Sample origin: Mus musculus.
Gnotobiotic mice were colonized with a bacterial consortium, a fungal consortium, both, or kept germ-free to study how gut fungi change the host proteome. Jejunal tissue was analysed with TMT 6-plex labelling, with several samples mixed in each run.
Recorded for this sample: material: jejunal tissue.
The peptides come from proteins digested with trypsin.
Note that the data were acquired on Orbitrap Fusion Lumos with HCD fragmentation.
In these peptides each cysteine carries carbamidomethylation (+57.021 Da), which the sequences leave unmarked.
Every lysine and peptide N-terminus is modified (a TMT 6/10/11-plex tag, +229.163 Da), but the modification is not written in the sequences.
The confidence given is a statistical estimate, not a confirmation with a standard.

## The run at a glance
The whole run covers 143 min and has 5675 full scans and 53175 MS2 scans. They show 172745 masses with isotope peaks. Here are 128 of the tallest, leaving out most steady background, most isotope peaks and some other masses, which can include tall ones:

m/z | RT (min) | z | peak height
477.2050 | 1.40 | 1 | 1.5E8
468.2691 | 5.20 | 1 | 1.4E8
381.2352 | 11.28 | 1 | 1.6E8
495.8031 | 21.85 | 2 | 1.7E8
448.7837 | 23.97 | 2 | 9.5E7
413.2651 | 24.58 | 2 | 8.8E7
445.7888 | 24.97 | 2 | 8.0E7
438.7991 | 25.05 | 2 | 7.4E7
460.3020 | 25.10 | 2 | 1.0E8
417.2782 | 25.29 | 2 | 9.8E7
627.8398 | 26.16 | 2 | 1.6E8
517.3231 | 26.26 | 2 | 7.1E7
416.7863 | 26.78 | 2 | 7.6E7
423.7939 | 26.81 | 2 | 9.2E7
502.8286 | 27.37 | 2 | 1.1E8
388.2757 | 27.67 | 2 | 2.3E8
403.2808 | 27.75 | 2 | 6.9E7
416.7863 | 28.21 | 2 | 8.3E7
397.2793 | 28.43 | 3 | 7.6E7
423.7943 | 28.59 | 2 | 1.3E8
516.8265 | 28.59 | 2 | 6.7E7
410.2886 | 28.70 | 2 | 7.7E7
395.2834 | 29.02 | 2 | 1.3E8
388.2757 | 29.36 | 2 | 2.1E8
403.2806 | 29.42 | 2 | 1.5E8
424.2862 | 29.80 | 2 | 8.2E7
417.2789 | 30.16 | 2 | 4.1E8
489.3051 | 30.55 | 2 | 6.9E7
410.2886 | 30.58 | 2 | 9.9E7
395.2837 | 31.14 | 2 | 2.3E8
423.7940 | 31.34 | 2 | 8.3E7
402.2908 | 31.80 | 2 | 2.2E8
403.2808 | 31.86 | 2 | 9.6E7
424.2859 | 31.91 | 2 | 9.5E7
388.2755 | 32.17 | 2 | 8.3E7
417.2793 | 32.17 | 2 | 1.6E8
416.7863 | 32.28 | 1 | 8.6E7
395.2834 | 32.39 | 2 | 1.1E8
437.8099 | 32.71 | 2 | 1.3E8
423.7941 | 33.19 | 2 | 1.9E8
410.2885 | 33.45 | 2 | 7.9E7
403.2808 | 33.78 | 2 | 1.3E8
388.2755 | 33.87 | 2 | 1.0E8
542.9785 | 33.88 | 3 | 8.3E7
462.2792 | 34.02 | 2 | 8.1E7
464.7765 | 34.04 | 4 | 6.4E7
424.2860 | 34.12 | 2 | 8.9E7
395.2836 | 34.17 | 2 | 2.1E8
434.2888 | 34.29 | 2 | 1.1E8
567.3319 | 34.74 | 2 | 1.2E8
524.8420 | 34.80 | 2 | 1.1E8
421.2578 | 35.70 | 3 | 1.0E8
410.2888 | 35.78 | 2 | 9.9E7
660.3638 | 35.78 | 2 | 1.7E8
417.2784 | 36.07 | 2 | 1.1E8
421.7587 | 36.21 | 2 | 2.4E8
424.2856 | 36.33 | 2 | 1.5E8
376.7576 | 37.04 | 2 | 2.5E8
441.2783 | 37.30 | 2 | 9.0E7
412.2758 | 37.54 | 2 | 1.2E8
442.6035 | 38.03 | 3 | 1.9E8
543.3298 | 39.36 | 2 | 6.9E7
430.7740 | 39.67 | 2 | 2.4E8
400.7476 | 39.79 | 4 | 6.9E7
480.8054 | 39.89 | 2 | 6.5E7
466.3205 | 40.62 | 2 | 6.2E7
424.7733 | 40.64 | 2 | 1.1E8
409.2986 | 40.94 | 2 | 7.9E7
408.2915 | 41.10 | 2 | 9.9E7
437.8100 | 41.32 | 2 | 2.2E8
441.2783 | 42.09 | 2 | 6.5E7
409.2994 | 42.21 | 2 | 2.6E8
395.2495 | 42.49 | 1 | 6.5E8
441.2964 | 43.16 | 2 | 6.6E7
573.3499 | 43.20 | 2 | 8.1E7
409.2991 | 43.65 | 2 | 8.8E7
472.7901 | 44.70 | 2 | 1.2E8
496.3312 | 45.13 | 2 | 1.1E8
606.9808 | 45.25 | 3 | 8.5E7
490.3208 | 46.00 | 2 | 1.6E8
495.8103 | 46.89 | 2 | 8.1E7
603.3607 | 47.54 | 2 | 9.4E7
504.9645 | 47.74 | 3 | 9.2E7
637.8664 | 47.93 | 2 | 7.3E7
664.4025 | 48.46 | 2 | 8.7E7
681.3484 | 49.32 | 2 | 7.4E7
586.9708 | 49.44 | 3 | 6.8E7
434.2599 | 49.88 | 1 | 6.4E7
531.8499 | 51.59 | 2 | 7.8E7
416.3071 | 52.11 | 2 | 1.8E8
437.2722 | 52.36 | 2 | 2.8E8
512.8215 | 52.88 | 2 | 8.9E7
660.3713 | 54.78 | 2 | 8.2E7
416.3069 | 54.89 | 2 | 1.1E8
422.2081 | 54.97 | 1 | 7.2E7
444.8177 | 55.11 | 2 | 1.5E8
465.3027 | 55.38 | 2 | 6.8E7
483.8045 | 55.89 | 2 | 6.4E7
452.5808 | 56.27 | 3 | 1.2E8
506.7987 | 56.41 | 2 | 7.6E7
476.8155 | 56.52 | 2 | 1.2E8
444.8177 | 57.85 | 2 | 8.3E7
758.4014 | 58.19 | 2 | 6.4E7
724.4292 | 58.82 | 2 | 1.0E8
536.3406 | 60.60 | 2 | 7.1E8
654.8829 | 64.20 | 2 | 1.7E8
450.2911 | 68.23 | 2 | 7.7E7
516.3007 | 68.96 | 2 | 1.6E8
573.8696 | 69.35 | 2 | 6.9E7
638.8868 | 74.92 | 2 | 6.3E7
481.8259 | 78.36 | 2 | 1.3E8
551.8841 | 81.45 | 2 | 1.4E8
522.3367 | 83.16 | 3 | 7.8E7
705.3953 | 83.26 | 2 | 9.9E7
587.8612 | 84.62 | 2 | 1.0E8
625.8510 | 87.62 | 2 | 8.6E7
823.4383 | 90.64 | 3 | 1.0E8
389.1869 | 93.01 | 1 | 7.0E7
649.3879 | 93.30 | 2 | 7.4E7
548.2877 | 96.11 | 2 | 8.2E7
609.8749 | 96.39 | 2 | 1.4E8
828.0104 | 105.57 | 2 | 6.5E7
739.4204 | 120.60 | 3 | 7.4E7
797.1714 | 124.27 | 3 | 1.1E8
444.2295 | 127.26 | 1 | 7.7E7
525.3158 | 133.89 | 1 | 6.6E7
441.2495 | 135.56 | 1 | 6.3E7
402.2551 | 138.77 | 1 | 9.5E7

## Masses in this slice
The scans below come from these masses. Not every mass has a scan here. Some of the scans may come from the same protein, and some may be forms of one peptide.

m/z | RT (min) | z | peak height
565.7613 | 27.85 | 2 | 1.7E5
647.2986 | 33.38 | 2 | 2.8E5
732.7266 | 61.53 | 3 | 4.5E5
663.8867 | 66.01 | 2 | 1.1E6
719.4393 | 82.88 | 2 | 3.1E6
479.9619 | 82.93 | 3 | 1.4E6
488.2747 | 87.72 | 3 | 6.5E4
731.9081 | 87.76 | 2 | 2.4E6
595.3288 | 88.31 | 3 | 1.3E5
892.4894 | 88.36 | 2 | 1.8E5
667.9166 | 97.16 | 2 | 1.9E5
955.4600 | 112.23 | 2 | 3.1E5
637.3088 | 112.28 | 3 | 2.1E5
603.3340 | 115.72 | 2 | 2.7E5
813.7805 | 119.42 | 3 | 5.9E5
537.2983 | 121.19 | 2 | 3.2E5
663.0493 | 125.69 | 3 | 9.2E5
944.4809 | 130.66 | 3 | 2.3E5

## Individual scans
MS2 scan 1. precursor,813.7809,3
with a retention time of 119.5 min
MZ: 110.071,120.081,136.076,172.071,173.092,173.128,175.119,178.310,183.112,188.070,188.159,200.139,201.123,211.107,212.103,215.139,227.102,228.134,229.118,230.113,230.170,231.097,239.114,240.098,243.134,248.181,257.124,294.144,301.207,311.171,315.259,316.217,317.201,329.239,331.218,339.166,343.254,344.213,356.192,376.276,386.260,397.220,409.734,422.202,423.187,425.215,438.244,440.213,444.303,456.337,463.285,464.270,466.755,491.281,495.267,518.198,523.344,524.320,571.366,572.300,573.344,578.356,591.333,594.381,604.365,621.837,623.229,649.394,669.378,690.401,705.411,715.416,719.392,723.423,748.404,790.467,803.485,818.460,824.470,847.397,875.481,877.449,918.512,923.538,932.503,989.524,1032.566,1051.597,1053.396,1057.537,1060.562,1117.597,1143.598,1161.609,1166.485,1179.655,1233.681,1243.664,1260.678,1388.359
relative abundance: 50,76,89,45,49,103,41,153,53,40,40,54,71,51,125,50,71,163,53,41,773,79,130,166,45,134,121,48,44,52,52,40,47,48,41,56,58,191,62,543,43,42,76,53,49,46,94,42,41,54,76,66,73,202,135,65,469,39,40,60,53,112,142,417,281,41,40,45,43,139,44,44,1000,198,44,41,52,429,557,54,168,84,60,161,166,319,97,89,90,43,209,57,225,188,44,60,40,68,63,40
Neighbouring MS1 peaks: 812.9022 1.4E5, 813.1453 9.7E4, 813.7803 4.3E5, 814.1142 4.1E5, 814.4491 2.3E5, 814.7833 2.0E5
Assignment: NFLDVGGGATVQQVTEAFK - 0.99
Peak annotations:
ion	m/z
b4	719.392
intact tag	230.170
y5	824.470
y1	376.276
y2	523.344
b5	818.460
y3	594.381
b8	989.524
b3	604.365
b10-H2O	1143.598
b9	1060.562
b2	491.281
y4	723.423
b1	344.213
b10	1161.609
b6	875.481
b7	932.503
internal-VQ	228.134
y6	923.538
internal-GAT-H2O	212.103
internal-QQ	257.124
internal-TV-CO	173.128
a9	1032.566
y7	1051.597
internal-TE	231.097
imm(F)	120.081
a2	463.285
internal-TV	201.123
b11	1260.678
internal-VQQ	356.192
y8	1179.655
internal-VQ-CO	200.139
internal-LD	229.118
internal-TV-H2O	183.112
internal-AT	173.092
internal-GGG	172.071
y4-H2O	705.411
a5	790.467
internal-GAT	230.113
a1	316.217

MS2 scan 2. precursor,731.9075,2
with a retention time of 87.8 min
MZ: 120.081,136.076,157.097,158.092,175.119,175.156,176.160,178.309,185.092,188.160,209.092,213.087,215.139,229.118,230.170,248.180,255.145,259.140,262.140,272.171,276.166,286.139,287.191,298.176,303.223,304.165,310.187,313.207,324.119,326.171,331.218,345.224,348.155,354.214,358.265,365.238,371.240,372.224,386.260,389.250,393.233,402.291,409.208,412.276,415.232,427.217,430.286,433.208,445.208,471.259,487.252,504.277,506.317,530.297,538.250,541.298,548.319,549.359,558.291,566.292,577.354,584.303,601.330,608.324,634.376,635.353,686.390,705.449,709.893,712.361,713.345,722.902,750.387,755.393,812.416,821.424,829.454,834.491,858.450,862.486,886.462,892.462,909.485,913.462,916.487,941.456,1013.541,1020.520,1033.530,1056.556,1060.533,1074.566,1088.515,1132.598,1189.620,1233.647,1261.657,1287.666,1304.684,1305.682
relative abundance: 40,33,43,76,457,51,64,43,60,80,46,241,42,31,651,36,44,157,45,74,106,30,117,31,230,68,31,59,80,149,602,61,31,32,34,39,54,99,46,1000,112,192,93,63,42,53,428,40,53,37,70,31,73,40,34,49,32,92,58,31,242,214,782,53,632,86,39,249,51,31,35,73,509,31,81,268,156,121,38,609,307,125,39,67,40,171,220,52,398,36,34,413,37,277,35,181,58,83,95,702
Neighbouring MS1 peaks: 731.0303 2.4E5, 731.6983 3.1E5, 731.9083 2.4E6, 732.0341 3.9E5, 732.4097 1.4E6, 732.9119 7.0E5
Assignment: TVFGVEPDLTR - 0.99
Peak annotations:
ion	m/z
y3	389.250
y5	601.330
intact tag	230.170
b4	634.376
b6	862.486
b1	331.218
y1	175.119
b2	430.286
b8	1074.566
y9	1033.530
y8	886.462
y10	1132.598
b3	577.354
internal-PD	213.087
a1	303.223
y5-NH3	584.303
a2	402.291
y2-NH3	259.140
internal-VEP	326.171
a6	834.491
y2	276.166
y3-NH3	372.224
a3	549.359
y7-NH3	812.416
y1-NH3	158.092
prec-H2O(2+)	722.902
y4-NH3	487.252
internal-VFG	304.165
b2-H2O	412.276
internal-PD-CO	185.092
y10-NH3(2+)	558.291
y3-H2O	371.240
internal-PDLT	427.217
internal-GV	157.097
internal-LT	215.139
imm(F)	120.081
internal-FGVE	433.208
b8-H2O	1056.556
y6-NH3	713.345
y4	504.277
y6-H2O	712.361
internal-VE	229.118
internal-GVE	286.139

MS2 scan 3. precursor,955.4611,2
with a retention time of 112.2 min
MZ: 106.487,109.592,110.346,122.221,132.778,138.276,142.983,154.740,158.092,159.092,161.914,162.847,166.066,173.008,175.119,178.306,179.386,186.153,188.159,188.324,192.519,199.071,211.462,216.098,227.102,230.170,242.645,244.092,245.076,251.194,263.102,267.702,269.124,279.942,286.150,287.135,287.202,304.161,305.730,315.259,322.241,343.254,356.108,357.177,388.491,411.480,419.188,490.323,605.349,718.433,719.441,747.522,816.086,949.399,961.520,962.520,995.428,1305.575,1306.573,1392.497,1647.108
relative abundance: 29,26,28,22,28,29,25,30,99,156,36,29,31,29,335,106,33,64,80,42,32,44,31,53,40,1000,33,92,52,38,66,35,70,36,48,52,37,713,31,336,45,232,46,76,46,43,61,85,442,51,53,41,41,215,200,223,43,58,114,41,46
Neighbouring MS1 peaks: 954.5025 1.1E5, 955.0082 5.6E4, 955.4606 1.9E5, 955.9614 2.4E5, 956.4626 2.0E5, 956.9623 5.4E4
Assignment: IFDLQDWSQEDER - 0.99
Peak annotations:
ion	m/z
intact tag	230.170
y2	304.161
b3	605.349
a1	315.259
y1	175.119
b1	343.254
b6 13C	962.520
y7	949.399
b6	961.520
imm(W)	159.092
y1-NH3	158.092
internal-QD	244.092
b2	490.323
internal-DLQ	357.177
internal-FD	263.102
y3	419.188
y10	1305.575
internal-SQ	216.098
y2-NH3	287.135
internal-ED	245.076
b4	718.433
y2-H2O	286.150

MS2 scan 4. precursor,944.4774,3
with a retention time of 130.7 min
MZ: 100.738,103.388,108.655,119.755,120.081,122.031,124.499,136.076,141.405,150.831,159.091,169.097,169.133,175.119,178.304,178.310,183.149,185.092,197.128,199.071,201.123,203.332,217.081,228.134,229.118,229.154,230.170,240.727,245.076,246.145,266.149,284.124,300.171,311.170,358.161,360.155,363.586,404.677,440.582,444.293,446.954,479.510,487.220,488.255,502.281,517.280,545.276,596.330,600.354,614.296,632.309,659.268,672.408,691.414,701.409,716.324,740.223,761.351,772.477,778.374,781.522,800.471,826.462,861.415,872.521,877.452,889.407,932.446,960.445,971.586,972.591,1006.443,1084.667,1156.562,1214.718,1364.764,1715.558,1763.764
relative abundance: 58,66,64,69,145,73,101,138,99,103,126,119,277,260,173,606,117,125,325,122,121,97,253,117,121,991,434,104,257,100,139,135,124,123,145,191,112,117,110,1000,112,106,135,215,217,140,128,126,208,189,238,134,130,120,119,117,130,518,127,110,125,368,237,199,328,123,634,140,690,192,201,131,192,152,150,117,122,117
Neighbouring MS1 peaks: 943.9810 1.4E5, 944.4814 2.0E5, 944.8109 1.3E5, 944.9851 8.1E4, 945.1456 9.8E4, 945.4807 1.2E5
Assignment: EEGSEQAPVMSEDELVSIIDGVLR - 0.99
Peak annotations:
ion	m/z
y4	444.293
b7	960.445
b6	889.407
b5	761.351
intact tag	230.170
y8	872.521
y1	175.119
b4	632.309
b2	488.255
y9 13C	972.591
a6	861.415
y10	1084.667
y9	971.586
b4-H2O	614.296
b9	1156.562
internal-DEL	358.161
a3	517.280
a7	932.446
internal-PVMSED	659.268
y6	672.408
b3	545.276

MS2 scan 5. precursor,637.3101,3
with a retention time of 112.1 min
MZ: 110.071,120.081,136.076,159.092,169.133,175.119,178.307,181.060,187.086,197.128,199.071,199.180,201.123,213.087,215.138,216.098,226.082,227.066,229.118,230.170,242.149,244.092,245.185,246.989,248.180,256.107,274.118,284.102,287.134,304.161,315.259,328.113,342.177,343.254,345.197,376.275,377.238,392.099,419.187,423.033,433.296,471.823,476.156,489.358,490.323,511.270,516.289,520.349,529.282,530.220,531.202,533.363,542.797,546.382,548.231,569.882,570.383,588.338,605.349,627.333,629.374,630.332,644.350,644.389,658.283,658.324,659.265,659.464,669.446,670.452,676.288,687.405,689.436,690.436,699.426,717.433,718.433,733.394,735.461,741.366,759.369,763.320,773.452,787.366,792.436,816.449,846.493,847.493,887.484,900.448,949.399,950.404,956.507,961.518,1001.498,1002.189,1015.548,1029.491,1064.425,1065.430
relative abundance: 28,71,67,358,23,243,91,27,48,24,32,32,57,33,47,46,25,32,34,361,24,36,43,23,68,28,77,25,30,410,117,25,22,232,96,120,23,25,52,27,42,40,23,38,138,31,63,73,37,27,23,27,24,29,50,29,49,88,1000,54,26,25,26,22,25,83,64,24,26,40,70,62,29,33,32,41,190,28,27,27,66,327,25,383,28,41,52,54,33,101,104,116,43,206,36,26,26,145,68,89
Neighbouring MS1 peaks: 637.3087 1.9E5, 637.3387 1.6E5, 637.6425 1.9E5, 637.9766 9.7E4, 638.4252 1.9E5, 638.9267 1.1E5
The same neutral mass as scan 3, at another charge and at about the same time. Shared peaks include that scan's b2, b3, b4, b6, y1, y2, y3 and y7.
Assignment: IFDLQDWSQEDER - 0.99
Peak annotations:
ion	m/z
b3	605.349
y2	304.161
intact tag	230.170
imm(W)	159.092
y6	763.320
y1	175.119
b1	343.254
b6	961.518
b4	718.433
b2	490.323
a1	315.259
y7 13C	950.404
y7	949.399
y8 13C	1065.430
internal-WS	274.118
imm(F)	120.081
y5	676.288
y8	1064.425
y5-NH3	659.265
internal-DL-CO	201.123
b5 13C	847.493
b5	846.493
y3	419.187
y4	548.231
internal-SQ	216.098
internal-QD	244.092
internal-DL	229.118
a4	690.436
y2-NH3	287.134
internal-WS-H2O	256.107
y4-H2O	530.220
y5-H2O	658.283
internal-LQ	242.149
y4-NH3	531.202

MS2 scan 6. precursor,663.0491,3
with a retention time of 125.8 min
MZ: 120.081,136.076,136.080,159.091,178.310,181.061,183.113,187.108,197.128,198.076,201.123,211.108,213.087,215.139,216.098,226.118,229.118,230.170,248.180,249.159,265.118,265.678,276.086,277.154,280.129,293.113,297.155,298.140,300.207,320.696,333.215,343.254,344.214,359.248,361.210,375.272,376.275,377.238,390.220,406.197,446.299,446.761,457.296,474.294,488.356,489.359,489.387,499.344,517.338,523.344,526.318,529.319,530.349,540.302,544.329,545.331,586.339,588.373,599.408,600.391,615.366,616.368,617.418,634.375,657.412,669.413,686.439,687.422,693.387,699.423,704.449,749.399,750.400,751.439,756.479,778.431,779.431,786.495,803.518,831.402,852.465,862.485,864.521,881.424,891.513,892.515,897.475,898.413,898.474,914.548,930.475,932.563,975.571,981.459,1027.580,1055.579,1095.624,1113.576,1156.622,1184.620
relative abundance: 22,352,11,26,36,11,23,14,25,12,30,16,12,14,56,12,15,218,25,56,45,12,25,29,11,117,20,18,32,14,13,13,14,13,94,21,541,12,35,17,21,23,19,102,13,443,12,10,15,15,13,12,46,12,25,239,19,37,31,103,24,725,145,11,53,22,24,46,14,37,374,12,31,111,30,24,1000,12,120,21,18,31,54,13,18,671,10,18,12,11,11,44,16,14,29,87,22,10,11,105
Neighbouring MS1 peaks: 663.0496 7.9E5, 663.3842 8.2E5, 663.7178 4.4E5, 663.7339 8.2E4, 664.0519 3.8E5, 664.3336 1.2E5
Assignment: MLAAYLYEVSQLK - 0.99
Peak annotations:
ion	m/z
b5	779.431
b4	616.368
b6	892.515
y1	376.275
y2	489.359
y4	704.449
imm(Y)	136.076
b3	545.331
intact tag	230.170
y3	617.418
y5	803.518
internal-YE	293.113
a5	751.439
b8	1184.620
y3-NH3	600.391
b2	474.294
b1	361.210
b7	1055.579
internal-YL-CO	249.159
internal-SQ	216.098
a6	864.521
y4-NH3	687.422
internal-YE-CO	265.118
y6	932.563
a4	588.373
y3-H2O	599.408
internal-EV-CO	201.123
a7	1027.580
internal-YL	277.154
y4-H2O	686.439
y7	1095.624
a2	446.299
internal-LYE	406.197
internal-EV-H2O	211.108
a3	517.338
internal-EV	229.118
y4-NH3(2+)	344.214
internal-VS	187.108
a1	333.215
y1-NH3	359.248
y5-NH3	786.495
a8	1156.622
y6-H2O	914.548

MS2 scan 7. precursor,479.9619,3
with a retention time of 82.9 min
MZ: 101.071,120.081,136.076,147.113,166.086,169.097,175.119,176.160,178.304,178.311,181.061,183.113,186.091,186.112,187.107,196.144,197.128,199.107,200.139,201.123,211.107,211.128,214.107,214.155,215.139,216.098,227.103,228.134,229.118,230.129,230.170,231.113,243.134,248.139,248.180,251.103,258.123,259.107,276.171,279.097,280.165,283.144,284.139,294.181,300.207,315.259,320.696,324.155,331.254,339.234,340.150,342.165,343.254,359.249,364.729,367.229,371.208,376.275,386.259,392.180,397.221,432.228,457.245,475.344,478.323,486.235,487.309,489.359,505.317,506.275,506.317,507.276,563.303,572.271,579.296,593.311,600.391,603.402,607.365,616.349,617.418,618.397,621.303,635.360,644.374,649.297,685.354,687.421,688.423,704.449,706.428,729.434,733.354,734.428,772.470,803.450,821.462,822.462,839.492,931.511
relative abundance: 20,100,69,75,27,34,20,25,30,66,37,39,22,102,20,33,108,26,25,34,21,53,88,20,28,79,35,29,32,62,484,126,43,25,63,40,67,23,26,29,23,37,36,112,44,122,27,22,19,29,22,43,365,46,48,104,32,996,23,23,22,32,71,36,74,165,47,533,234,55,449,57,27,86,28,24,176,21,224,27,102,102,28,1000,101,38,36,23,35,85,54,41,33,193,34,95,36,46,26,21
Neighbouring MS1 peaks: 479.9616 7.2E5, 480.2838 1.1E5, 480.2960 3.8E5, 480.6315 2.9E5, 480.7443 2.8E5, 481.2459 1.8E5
Against scan 6, this peptide measures about 549.26 Da lighter. Recurring here: scan 6's y1, y2, y3 and y4. Shifted by that mass: that scan's b6 to 343.254 (b1 here), b7 to 506.317 (b2 here), b8 to 635.360 (b3 here).
Assignment: LYEVSQLK - 0.99
Peak annotations:
ion	m/z
b3	635.360
y1	376.275
y2	489.359
intact tag	230.170
b2	506.317
b1	343.254
a3	607.365
b4	734.428
y3-NH3	600.391
a1	315.259
y3	617.418
b5-H2O	803.450
y4	704.449
internal-SQ	216.098
a2	478.323
imm(Y)	136.076
a4	706.428
y1-NH3	359.249
b5	821.462
internal-VS-H2O	169.097
internal-EV-CO	201.123
internal-EV	229.118
internal-YEV	392.180
y4-NH3	687.421
b6-H2O	931.511
internal-EV-H2O	211.107
imm(Q)	101.071
internal-VS	187.107

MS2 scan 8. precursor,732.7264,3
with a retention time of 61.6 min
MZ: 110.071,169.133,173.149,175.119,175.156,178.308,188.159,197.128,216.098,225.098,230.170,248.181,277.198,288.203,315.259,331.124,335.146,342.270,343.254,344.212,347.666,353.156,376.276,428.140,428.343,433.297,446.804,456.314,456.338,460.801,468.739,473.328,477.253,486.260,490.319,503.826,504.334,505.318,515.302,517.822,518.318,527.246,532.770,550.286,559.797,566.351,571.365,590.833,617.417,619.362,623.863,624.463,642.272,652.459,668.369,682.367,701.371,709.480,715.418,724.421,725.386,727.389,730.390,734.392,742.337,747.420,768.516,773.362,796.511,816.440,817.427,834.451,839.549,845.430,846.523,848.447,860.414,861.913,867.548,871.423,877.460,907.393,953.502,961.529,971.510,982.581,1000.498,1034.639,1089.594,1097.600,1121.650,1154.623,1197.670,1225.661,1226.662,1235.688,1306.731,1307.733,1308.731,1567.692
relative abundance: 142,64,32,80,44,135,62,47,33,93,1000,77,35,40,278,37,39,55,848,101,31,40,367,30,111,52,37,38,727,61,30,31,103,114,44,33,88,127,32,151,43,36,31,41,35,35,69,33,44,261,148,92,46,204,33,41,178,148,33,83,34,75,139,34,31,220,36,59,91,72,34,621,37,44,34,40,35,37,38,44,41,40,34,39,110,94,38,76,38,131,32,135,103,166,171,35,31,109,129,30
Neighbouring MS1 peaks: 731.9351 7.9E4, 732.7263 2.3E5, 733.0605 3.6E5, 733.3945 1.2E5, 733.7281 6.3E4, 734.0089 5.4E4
Assignment: LLPVGSADDGAHSQNEK - 0.99
Peak annotations:
ion	m/z
intact tag	230.170
b1	343.254
b2	456.338
y5	834.451
y1	376.276
a1	315.259
y3	619.362
y4	747.420
b4	652.459
b11 13C	1226.662
b11	1225.661
b5	709.480
imm(H)	110.071
y4-NH3	730.390
b10	1154.623
b9	1097.600
y2	505.318
y6(2+)	486.260
a2	428.343
y6	971.510
a11	1197.670
y6-H2O(2+)	477.253
b8	982.581
internal-HS	225.098
a4	624.463
b6	796.511
y5-H2O	816.440
internal-PV-CO	169.133
internal-PV	197.128
y8(2+)	550.286
internal-HSQ	353.156
internal-HSQ-H2O	335.146
b7	867.548
y15-H2O(2+)	861.913
internal-GSAD	331.124
a7	839.549
internal-PVGSAD	527.246
a6	768.516
y6-H2O	953.502
y5-NH3	817.427
b13(2+)	725.386
internal-SQ	216.098

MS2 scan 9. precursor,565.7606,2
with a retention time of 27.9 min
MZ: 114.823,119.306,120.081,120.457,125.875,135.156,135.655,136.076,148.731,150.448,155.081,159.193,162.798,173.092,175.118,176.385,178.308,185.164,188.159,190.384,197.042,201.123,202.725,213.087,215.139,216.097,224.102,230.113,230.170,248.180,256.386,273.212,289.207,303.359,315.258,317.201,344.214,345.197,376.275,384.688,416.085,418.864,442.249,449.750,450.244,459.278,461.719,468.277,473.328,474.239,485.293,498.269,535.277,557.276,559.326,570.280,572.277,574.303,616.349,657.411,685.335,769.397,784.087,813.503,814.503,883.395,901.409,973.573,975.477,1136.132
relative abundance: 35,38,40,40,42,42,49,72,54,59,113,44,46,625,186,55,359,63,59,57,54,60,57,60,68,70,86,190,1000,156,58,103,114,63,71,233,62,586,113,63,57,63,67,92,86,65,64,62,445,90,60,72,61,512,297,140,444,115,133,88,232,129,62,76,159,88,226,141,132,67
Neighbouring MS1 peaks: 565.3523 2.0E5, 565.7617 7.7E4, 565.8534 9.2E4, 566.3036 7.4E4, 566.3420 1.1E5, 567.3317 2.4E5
Assignment: DPDQTDGPG - 0.99
Peak annotations:
ion	m/z
intact tag	230.170
y2	173.092
b1	345.197
b3	557.276
a1	317.201
b4	685.335
b6	901.409
y3	230.113
y2-H2O	155.081
b6-H2O	883.395
b2	442.249

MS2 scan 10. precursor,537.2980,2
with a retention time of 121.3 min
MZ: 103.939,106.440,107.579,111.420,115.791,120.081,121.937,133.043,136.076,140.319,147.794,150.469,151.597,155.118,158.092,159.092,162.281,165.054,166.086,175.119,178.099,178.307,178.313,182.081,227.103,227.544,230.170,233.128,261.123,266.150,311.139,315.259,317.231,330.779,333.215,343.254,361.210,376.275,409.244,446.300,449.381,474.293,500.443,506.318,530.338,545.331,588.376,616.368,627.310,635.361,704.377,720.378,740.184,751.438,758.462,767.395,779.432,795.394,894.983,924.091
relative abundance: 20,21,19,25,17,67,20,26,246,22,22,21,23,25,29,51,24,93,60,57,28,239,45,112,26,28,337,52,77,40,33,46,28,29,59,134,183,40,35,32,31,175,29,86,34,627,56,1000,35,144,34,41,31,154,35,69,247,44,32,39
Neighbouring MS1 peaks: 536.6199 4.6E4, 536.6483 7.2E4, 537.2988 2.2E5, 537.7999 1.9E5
Compared with scan 6, this peptide measures about 913.54 Da lighter. The peaks in common include scan 6's b1, b2, b3, b4 and b5. Shifted by that mass: that scan's y7 to 182.081 (y1 here).
Assignment: MLAAYLY - 0.98
Peak annotations:
ion	m/z
b4	616.368
b3	545.331
intact tag	230.170
b5	779.432
imm(Y)	136.076
b1	361.210
b2	474.293
a5	751.438
y1	182.081
a1	333.215
a4	588.376
a2	446.300

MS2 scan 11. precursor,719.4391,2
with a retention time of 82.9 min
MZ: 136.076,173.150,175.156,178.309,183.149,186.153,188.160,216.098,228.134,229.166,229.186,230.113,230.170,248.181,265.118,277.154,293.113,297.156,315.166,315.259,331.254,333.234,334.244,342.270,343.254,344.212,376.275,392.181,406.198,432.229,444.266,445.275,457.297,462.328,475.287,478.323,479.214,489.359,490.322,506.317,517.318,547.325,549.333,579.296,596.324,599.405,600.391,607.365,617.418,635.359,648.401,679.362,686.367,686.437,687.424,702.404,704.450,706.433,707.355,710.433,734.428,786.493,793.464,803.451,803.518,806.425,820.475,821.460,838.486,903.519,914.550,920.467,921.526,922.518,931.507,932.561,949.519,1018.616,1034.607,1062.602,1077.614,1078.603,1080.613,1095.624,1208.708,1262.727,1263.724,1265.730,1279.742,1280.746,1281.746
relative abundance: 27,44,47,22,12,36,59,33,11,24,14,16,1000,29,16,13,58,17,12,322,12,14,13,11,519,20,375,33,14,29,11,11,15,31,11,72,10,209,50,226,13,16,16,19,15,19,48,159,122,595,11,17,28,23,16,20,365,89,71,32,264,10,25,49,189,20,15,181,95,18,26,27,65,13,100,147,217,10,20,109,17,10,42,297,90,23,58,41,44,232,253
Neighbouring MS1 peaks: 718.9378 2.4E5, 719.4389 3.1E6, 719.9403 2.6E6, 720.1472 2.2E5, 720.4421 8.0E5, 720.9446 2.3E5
The same neutral mass as scan 7, in a different charge state and at about the same time. Shared peaks include scan 7's b2, b3, b4, b5, y1, y2, y3 and y4.
Assignment: LYEVSQLK - 0.99
Peak annotations:
ion	m/z
intact tag	230.170
b3	635.359
b1	343.254
y1	376.275
y4	704.450
a1	315.259
y7	1095.624
b4	734.428
b2	506.317
b6	949.519
y2	489.359
y5	803.518
b5	821.460
a3	607.365
y6	932.561
y3	617.418
b7	1062.602
b6-H2O	931.507
a4	706.433
a2	478.323
a6	921.526
internal-YE	293.113
b5-H2O	803.451
y3-NH3	600.391
internal-YEV	392.181
internal-SQ	216.098
prec-H2O(2+)	710.433
imm(Y)	136.076
y6-H2O	914.550
a5	793.464
y4-H2O	686.437
a7	1034.607
y4-NH3(2+)	344.212
y3-H2O	599.405
y7-H2O	1077.614
internal-VSQ-H2O	297.156
internal-YE-CO	265.118
y4-NH3	687.424
internal-VSQ	315.166
y7-NH3	1078.603
internal-YEVS	479.214
y5-NH3	786.493

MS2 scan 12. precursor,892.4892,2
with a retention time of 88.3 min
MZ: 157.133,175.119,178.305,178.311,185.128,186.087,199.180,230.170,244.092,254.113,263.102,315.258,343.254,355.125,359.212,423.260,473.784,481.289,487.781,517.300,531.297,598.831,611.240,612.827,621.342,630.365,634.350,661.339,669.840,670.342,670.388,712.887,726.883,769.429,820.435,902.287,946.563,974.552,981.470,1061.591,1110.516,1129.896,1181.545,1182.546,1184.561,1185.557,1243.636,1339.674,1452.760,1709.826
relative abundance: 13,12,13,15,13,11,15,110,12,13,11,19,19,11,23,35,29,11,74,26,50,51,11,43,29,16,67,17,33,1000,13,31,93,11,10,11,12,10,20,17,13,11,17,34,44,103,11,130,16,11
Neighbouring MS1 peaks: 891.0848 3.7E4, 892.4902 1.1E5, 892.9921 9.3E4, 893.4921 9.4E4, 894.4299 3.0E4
Assignment: EKEESYDLILS - 0.99
Peak annotations:
ion	m/z
b7(2+)	670.342
b7	1339.674
intact tag	230.170
b8(2+)	726.883
b5(2+)	531.297
b6(2+)	612.827
b1	359.212
b7-H2O(2+)	661.339
b5	1061.591
b8	1452.760
a4	946.563
b4	974.552

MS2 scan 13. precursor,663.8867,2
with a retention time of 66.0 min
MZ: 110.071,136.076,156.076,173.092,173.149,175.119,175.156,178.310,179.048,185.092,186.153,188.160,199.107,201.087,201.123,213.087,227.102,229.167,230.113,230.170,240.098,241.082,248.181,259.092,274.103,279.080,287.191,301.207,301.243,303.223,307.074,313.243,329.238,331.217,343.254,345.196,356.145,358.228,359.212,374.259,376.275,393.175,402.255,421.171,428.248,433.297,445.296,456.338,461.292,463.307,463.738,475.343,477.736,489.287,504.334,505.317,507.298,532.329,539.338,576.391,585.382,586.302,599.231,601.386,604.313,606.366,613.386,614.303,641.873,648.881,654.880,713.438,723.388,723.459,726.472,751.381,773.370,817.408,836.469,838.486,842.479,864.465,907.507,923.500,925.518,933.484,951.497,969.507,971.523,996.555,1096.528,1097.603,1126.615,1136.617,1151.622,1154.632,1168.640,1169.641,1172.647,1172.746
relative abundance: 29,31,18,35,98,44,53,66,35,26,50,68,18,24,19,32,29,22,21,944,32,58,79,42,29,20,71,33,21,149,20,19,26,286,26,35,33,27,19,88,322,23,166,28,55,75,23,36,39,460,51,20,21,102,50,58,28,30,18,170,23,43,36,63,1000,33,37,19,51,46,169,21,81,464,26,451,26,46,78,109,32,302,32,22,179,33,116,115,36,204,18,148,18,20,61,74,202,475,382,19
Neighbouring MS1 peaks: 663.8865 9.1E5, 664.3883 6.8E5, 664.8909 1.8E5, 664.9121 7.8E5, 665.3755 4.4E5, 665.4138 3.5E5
Assignment: TASDFISK - 0.99
Peak annotations:
ion	m/z
b4	604.313
intact tag	230.170
y4	723.459
y2	463.307
b5	751.381
y1	376.275
b6	864.465
b1	331.217
y7	996.555
y6	925.518
y3	576.391
prec-H2O(2+)	654.880
b2	402.255
a1	303.223
b7	951.497
y5	838.486
b3	489.287
a2	374.259
a5	723.388
a6	836.469
b4-H2O	586.302
a3	461.292
b7-H2O	933.484
y6-H2O	907.507
internal-ASD	274.103
internal-ASDF	421.171
y2-H2O	445.296
a7	923.500
internal-IS	201.123

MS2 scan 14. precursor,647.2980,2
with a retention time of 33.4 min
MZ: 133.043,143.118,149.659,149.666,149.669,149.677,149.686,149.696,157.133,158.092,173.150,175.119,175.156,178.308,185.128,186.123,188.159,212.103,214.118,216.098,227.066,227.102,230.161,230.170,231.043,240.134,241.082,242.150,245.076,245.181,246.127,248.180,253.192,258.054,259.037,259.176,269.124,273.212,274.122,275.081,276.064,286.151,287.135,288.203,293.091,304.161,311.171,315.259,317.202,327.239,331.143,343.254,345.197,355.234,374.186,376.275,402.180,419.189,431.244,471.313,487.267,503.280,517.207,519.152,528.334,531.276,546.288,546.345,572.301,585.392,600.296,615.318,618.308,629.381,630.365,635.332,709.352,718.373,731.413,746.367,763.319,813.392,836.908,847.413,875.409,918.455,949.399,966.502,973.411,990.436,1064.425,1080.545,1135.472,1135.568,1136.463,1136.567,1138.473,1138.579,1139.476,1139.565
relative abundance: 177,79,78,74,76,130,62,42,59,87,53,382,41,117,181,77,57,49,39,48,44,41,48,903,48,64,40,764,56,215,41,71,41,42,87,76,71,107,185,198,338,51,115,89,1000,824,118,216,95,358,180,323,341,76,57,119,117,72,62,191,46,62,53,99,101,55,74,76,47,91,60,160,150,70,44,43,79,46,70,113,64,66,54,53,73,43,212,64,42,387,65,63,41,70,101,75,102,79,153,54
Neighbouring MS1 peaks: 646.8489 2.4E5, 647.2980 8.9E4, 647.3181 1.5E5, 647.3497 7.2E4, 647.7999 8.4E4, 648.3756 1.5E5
Compared with scan 3, this peptide measures about 616.33 Da lighter. Recurring here: that scan's y1, y2, y3 and y7. Moved by the same mass: scan 3's b6 to 345.197 (b1 here).
Assignment: DWSQEDER - 0.99
Peak annotations:
ion	m/z
intact tag	230.170
y2	304.161
b6	990.436
y1	175.119
b1	345.197
y7	949.399
b3	618.308
internal-WSQ	402.180
y2-NH3	287.135
b4	746.367
a1	317.202
y1-NH3	158.092
b5	875.409
y3	419.189
y6	763.319
a2	503.280
b3-H2O	600.296
b2	531.276
a5	847.413
y2-H2O	286.151
a4	718.373
b6-NH3	973.411

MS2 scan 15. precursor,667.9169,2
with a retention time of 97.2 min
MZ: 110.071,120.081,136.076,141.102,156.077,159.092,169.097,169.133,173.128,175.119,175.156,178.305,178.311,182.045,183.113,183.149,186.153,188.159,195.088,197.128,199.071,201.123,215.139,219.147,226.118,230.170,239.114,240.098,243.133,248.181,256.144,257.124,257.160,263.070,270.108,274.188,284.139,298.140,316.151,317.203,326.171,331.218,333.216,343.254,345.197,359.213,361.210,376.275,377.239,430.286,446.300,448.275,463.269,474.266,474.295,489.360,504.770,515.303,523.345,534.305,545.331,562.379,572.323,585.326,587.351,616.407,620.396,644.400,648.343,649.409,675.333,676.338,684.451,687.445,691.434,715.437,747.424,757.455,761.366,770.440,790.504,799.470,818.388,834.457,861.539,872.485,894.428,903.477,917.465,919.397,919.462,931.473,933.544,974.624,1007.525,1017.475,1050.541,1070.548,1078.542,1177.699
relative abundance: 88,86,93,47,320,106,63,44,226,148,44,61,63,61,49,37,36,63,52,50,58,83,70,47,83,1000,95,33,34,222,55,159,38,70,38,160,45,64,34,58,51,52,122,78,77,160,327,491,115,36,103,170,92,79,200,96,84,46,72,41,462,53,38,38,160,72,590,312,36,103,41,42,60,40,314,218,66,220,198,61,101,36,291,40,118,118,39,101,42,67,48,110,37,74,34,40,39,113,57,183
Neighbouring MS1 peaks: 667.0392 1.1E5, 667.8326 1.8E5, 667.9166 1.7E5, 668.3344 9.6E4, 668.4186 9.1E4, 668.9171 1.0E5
Assignment: MIAVAPFK - 0.99
Peak annotations:
ion	m/z
intact tag	230.170
y3	620.396
y1	376.275
b3	545.331
b1	361.210
y4	691.434
b4	644.400
b5	715.437
b2	474.295
a1	333.216
y6	861.539
a2	446.300
y5	790.504
imm(F)	120.081
y7	974.624
y2	523.345
a4	616.407
a5	687.445

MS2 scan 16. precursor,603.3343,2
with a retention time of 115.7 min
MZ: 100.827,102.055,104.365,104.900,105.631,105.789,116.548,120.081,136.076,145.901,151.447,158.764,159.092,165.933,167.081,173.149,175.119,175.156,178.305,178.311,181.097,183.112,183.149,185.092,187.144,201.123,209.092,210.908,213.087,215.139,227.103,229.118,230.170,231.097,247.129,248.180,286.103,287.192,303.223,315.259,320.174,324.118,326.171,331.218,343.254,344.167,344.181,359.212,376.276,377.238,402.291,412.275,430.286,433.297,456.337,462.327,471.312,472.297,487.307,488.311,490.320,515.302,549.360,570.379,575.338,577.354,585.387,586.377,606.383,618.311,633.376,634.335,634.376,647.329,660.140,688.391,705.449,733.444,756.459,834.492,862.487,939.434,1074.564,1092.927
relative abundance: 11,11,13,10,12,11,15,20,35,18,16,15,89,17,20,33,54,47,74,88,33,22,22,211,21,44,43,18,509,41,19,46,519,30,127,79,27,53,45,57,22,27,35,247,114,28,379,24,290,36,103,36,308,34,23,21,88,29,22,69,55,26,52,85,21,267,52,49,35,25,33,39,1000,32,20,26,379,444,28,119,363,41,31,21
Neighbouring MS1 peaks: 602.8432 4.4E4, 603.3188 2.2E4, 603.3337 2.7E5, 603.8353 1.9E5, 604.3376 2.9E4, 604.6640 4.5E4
Relative to scan 2, this peptide measures about 257.15 Da lighter. The peaks in common include scan 2's b1, b2, b3, b4, b6 and b8. Moved by the same mass: scan 2's y4 to 247.129 (y2 here), y5 to 344.181 (y3 here).
Assignment: TVFGVEPDL - 0.99
Peak annotations:
ion	m/z
b4	634.376
intact tag	230.170
internal-PD	213.087
b5	733.444
y3	344.181
a5	705.449
b6	862.487
b2	430.286
b3	577.354
b1	331.218
internal-PD-CO	185.092
y2	247.129
a6	834.492
a2	402.291
a3	549.360
y2-H2O	229.118
a1	303.223
internal-EP-H2O	209.092
b2-H2O	412.275
a4	606.383
y3-H2O	326.171
b8	1074.564
imm(F)	120.081
internal-EP	227.103
imm(E)	102.055

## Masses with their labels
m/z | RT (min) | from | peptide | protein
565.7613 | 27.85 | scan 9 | DPDQTDGPG | Gsn
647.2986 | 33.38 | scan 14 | DWSQEDER | Sucla2
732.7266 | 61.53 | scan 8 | LLPVGSADDGAHSQNEK | Cndp2
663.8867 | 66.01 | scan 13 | TASDFISK | Gsn
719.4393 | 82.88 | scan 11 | LYEVSQLK | Cndp2
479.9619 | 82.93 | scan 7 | LYEVSQLK | Cndp2
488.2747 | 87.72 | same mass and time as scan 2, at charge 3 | TVFGVEPDLTR | Cndp2
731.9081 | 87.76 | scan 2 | TVFGVEPDLTR | Cndp2
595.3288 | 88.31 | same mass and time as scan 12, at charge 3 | EKEESYDLILS | Gsta4
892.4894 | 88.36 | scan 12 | EKEESYDLILS | Gsta4
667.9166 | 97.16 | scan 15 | MIAVAPFK | Gsta4
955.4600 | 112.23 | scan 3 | IFDLQDWSQEDER | Sucla2
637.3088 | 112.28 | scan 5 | IFDLQDWSQEDER | Sucla2
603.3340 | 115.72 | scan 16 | TVFGVEPDL | Cndp2
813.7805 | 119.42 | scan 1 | NFLDVGGGATVQQVTEAFK | Sucla2
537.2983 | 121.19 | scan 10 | MLAAYLY | Cndp2
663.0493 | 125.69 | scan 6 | MLAAYLYEVSQLK | Cndp2
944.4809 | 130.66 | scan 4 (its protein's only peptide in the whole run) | EEGSEQAPVMSEDELVSIIDGVLR | Mcfd2 (rests on one peptide)

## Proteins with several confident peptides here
- Scans 1, 3, 5 and 14: 3 peptides of Succinate--CoA ligase [ADP-forming] subunit beta, mitochondrial (Sucla2, Q9Z2I9). These scans cover residues 288-300 and 344-362 of its 463 residues.
- Scans 2, 6, 7, 8, 10, 11 and 16: 6 peptides of Cytosolic non-specific dipeptidase (Cndp2, Q9D1A2). These scans cover residues 403-413, 434-450 and 462-474 of its 475 residues.
- Scans 9 and 13: 2 peptides of Gelsolin (Gsn, P13020). These scans cover residues 359-366 and 396-404 of its 780 residues.
- Scans 12 and 15: 2 peptides of Glutathione S-transferase A4 (Gsta4, P24472). These scans cover residues 105-112 and 116-126 of its 222 residues.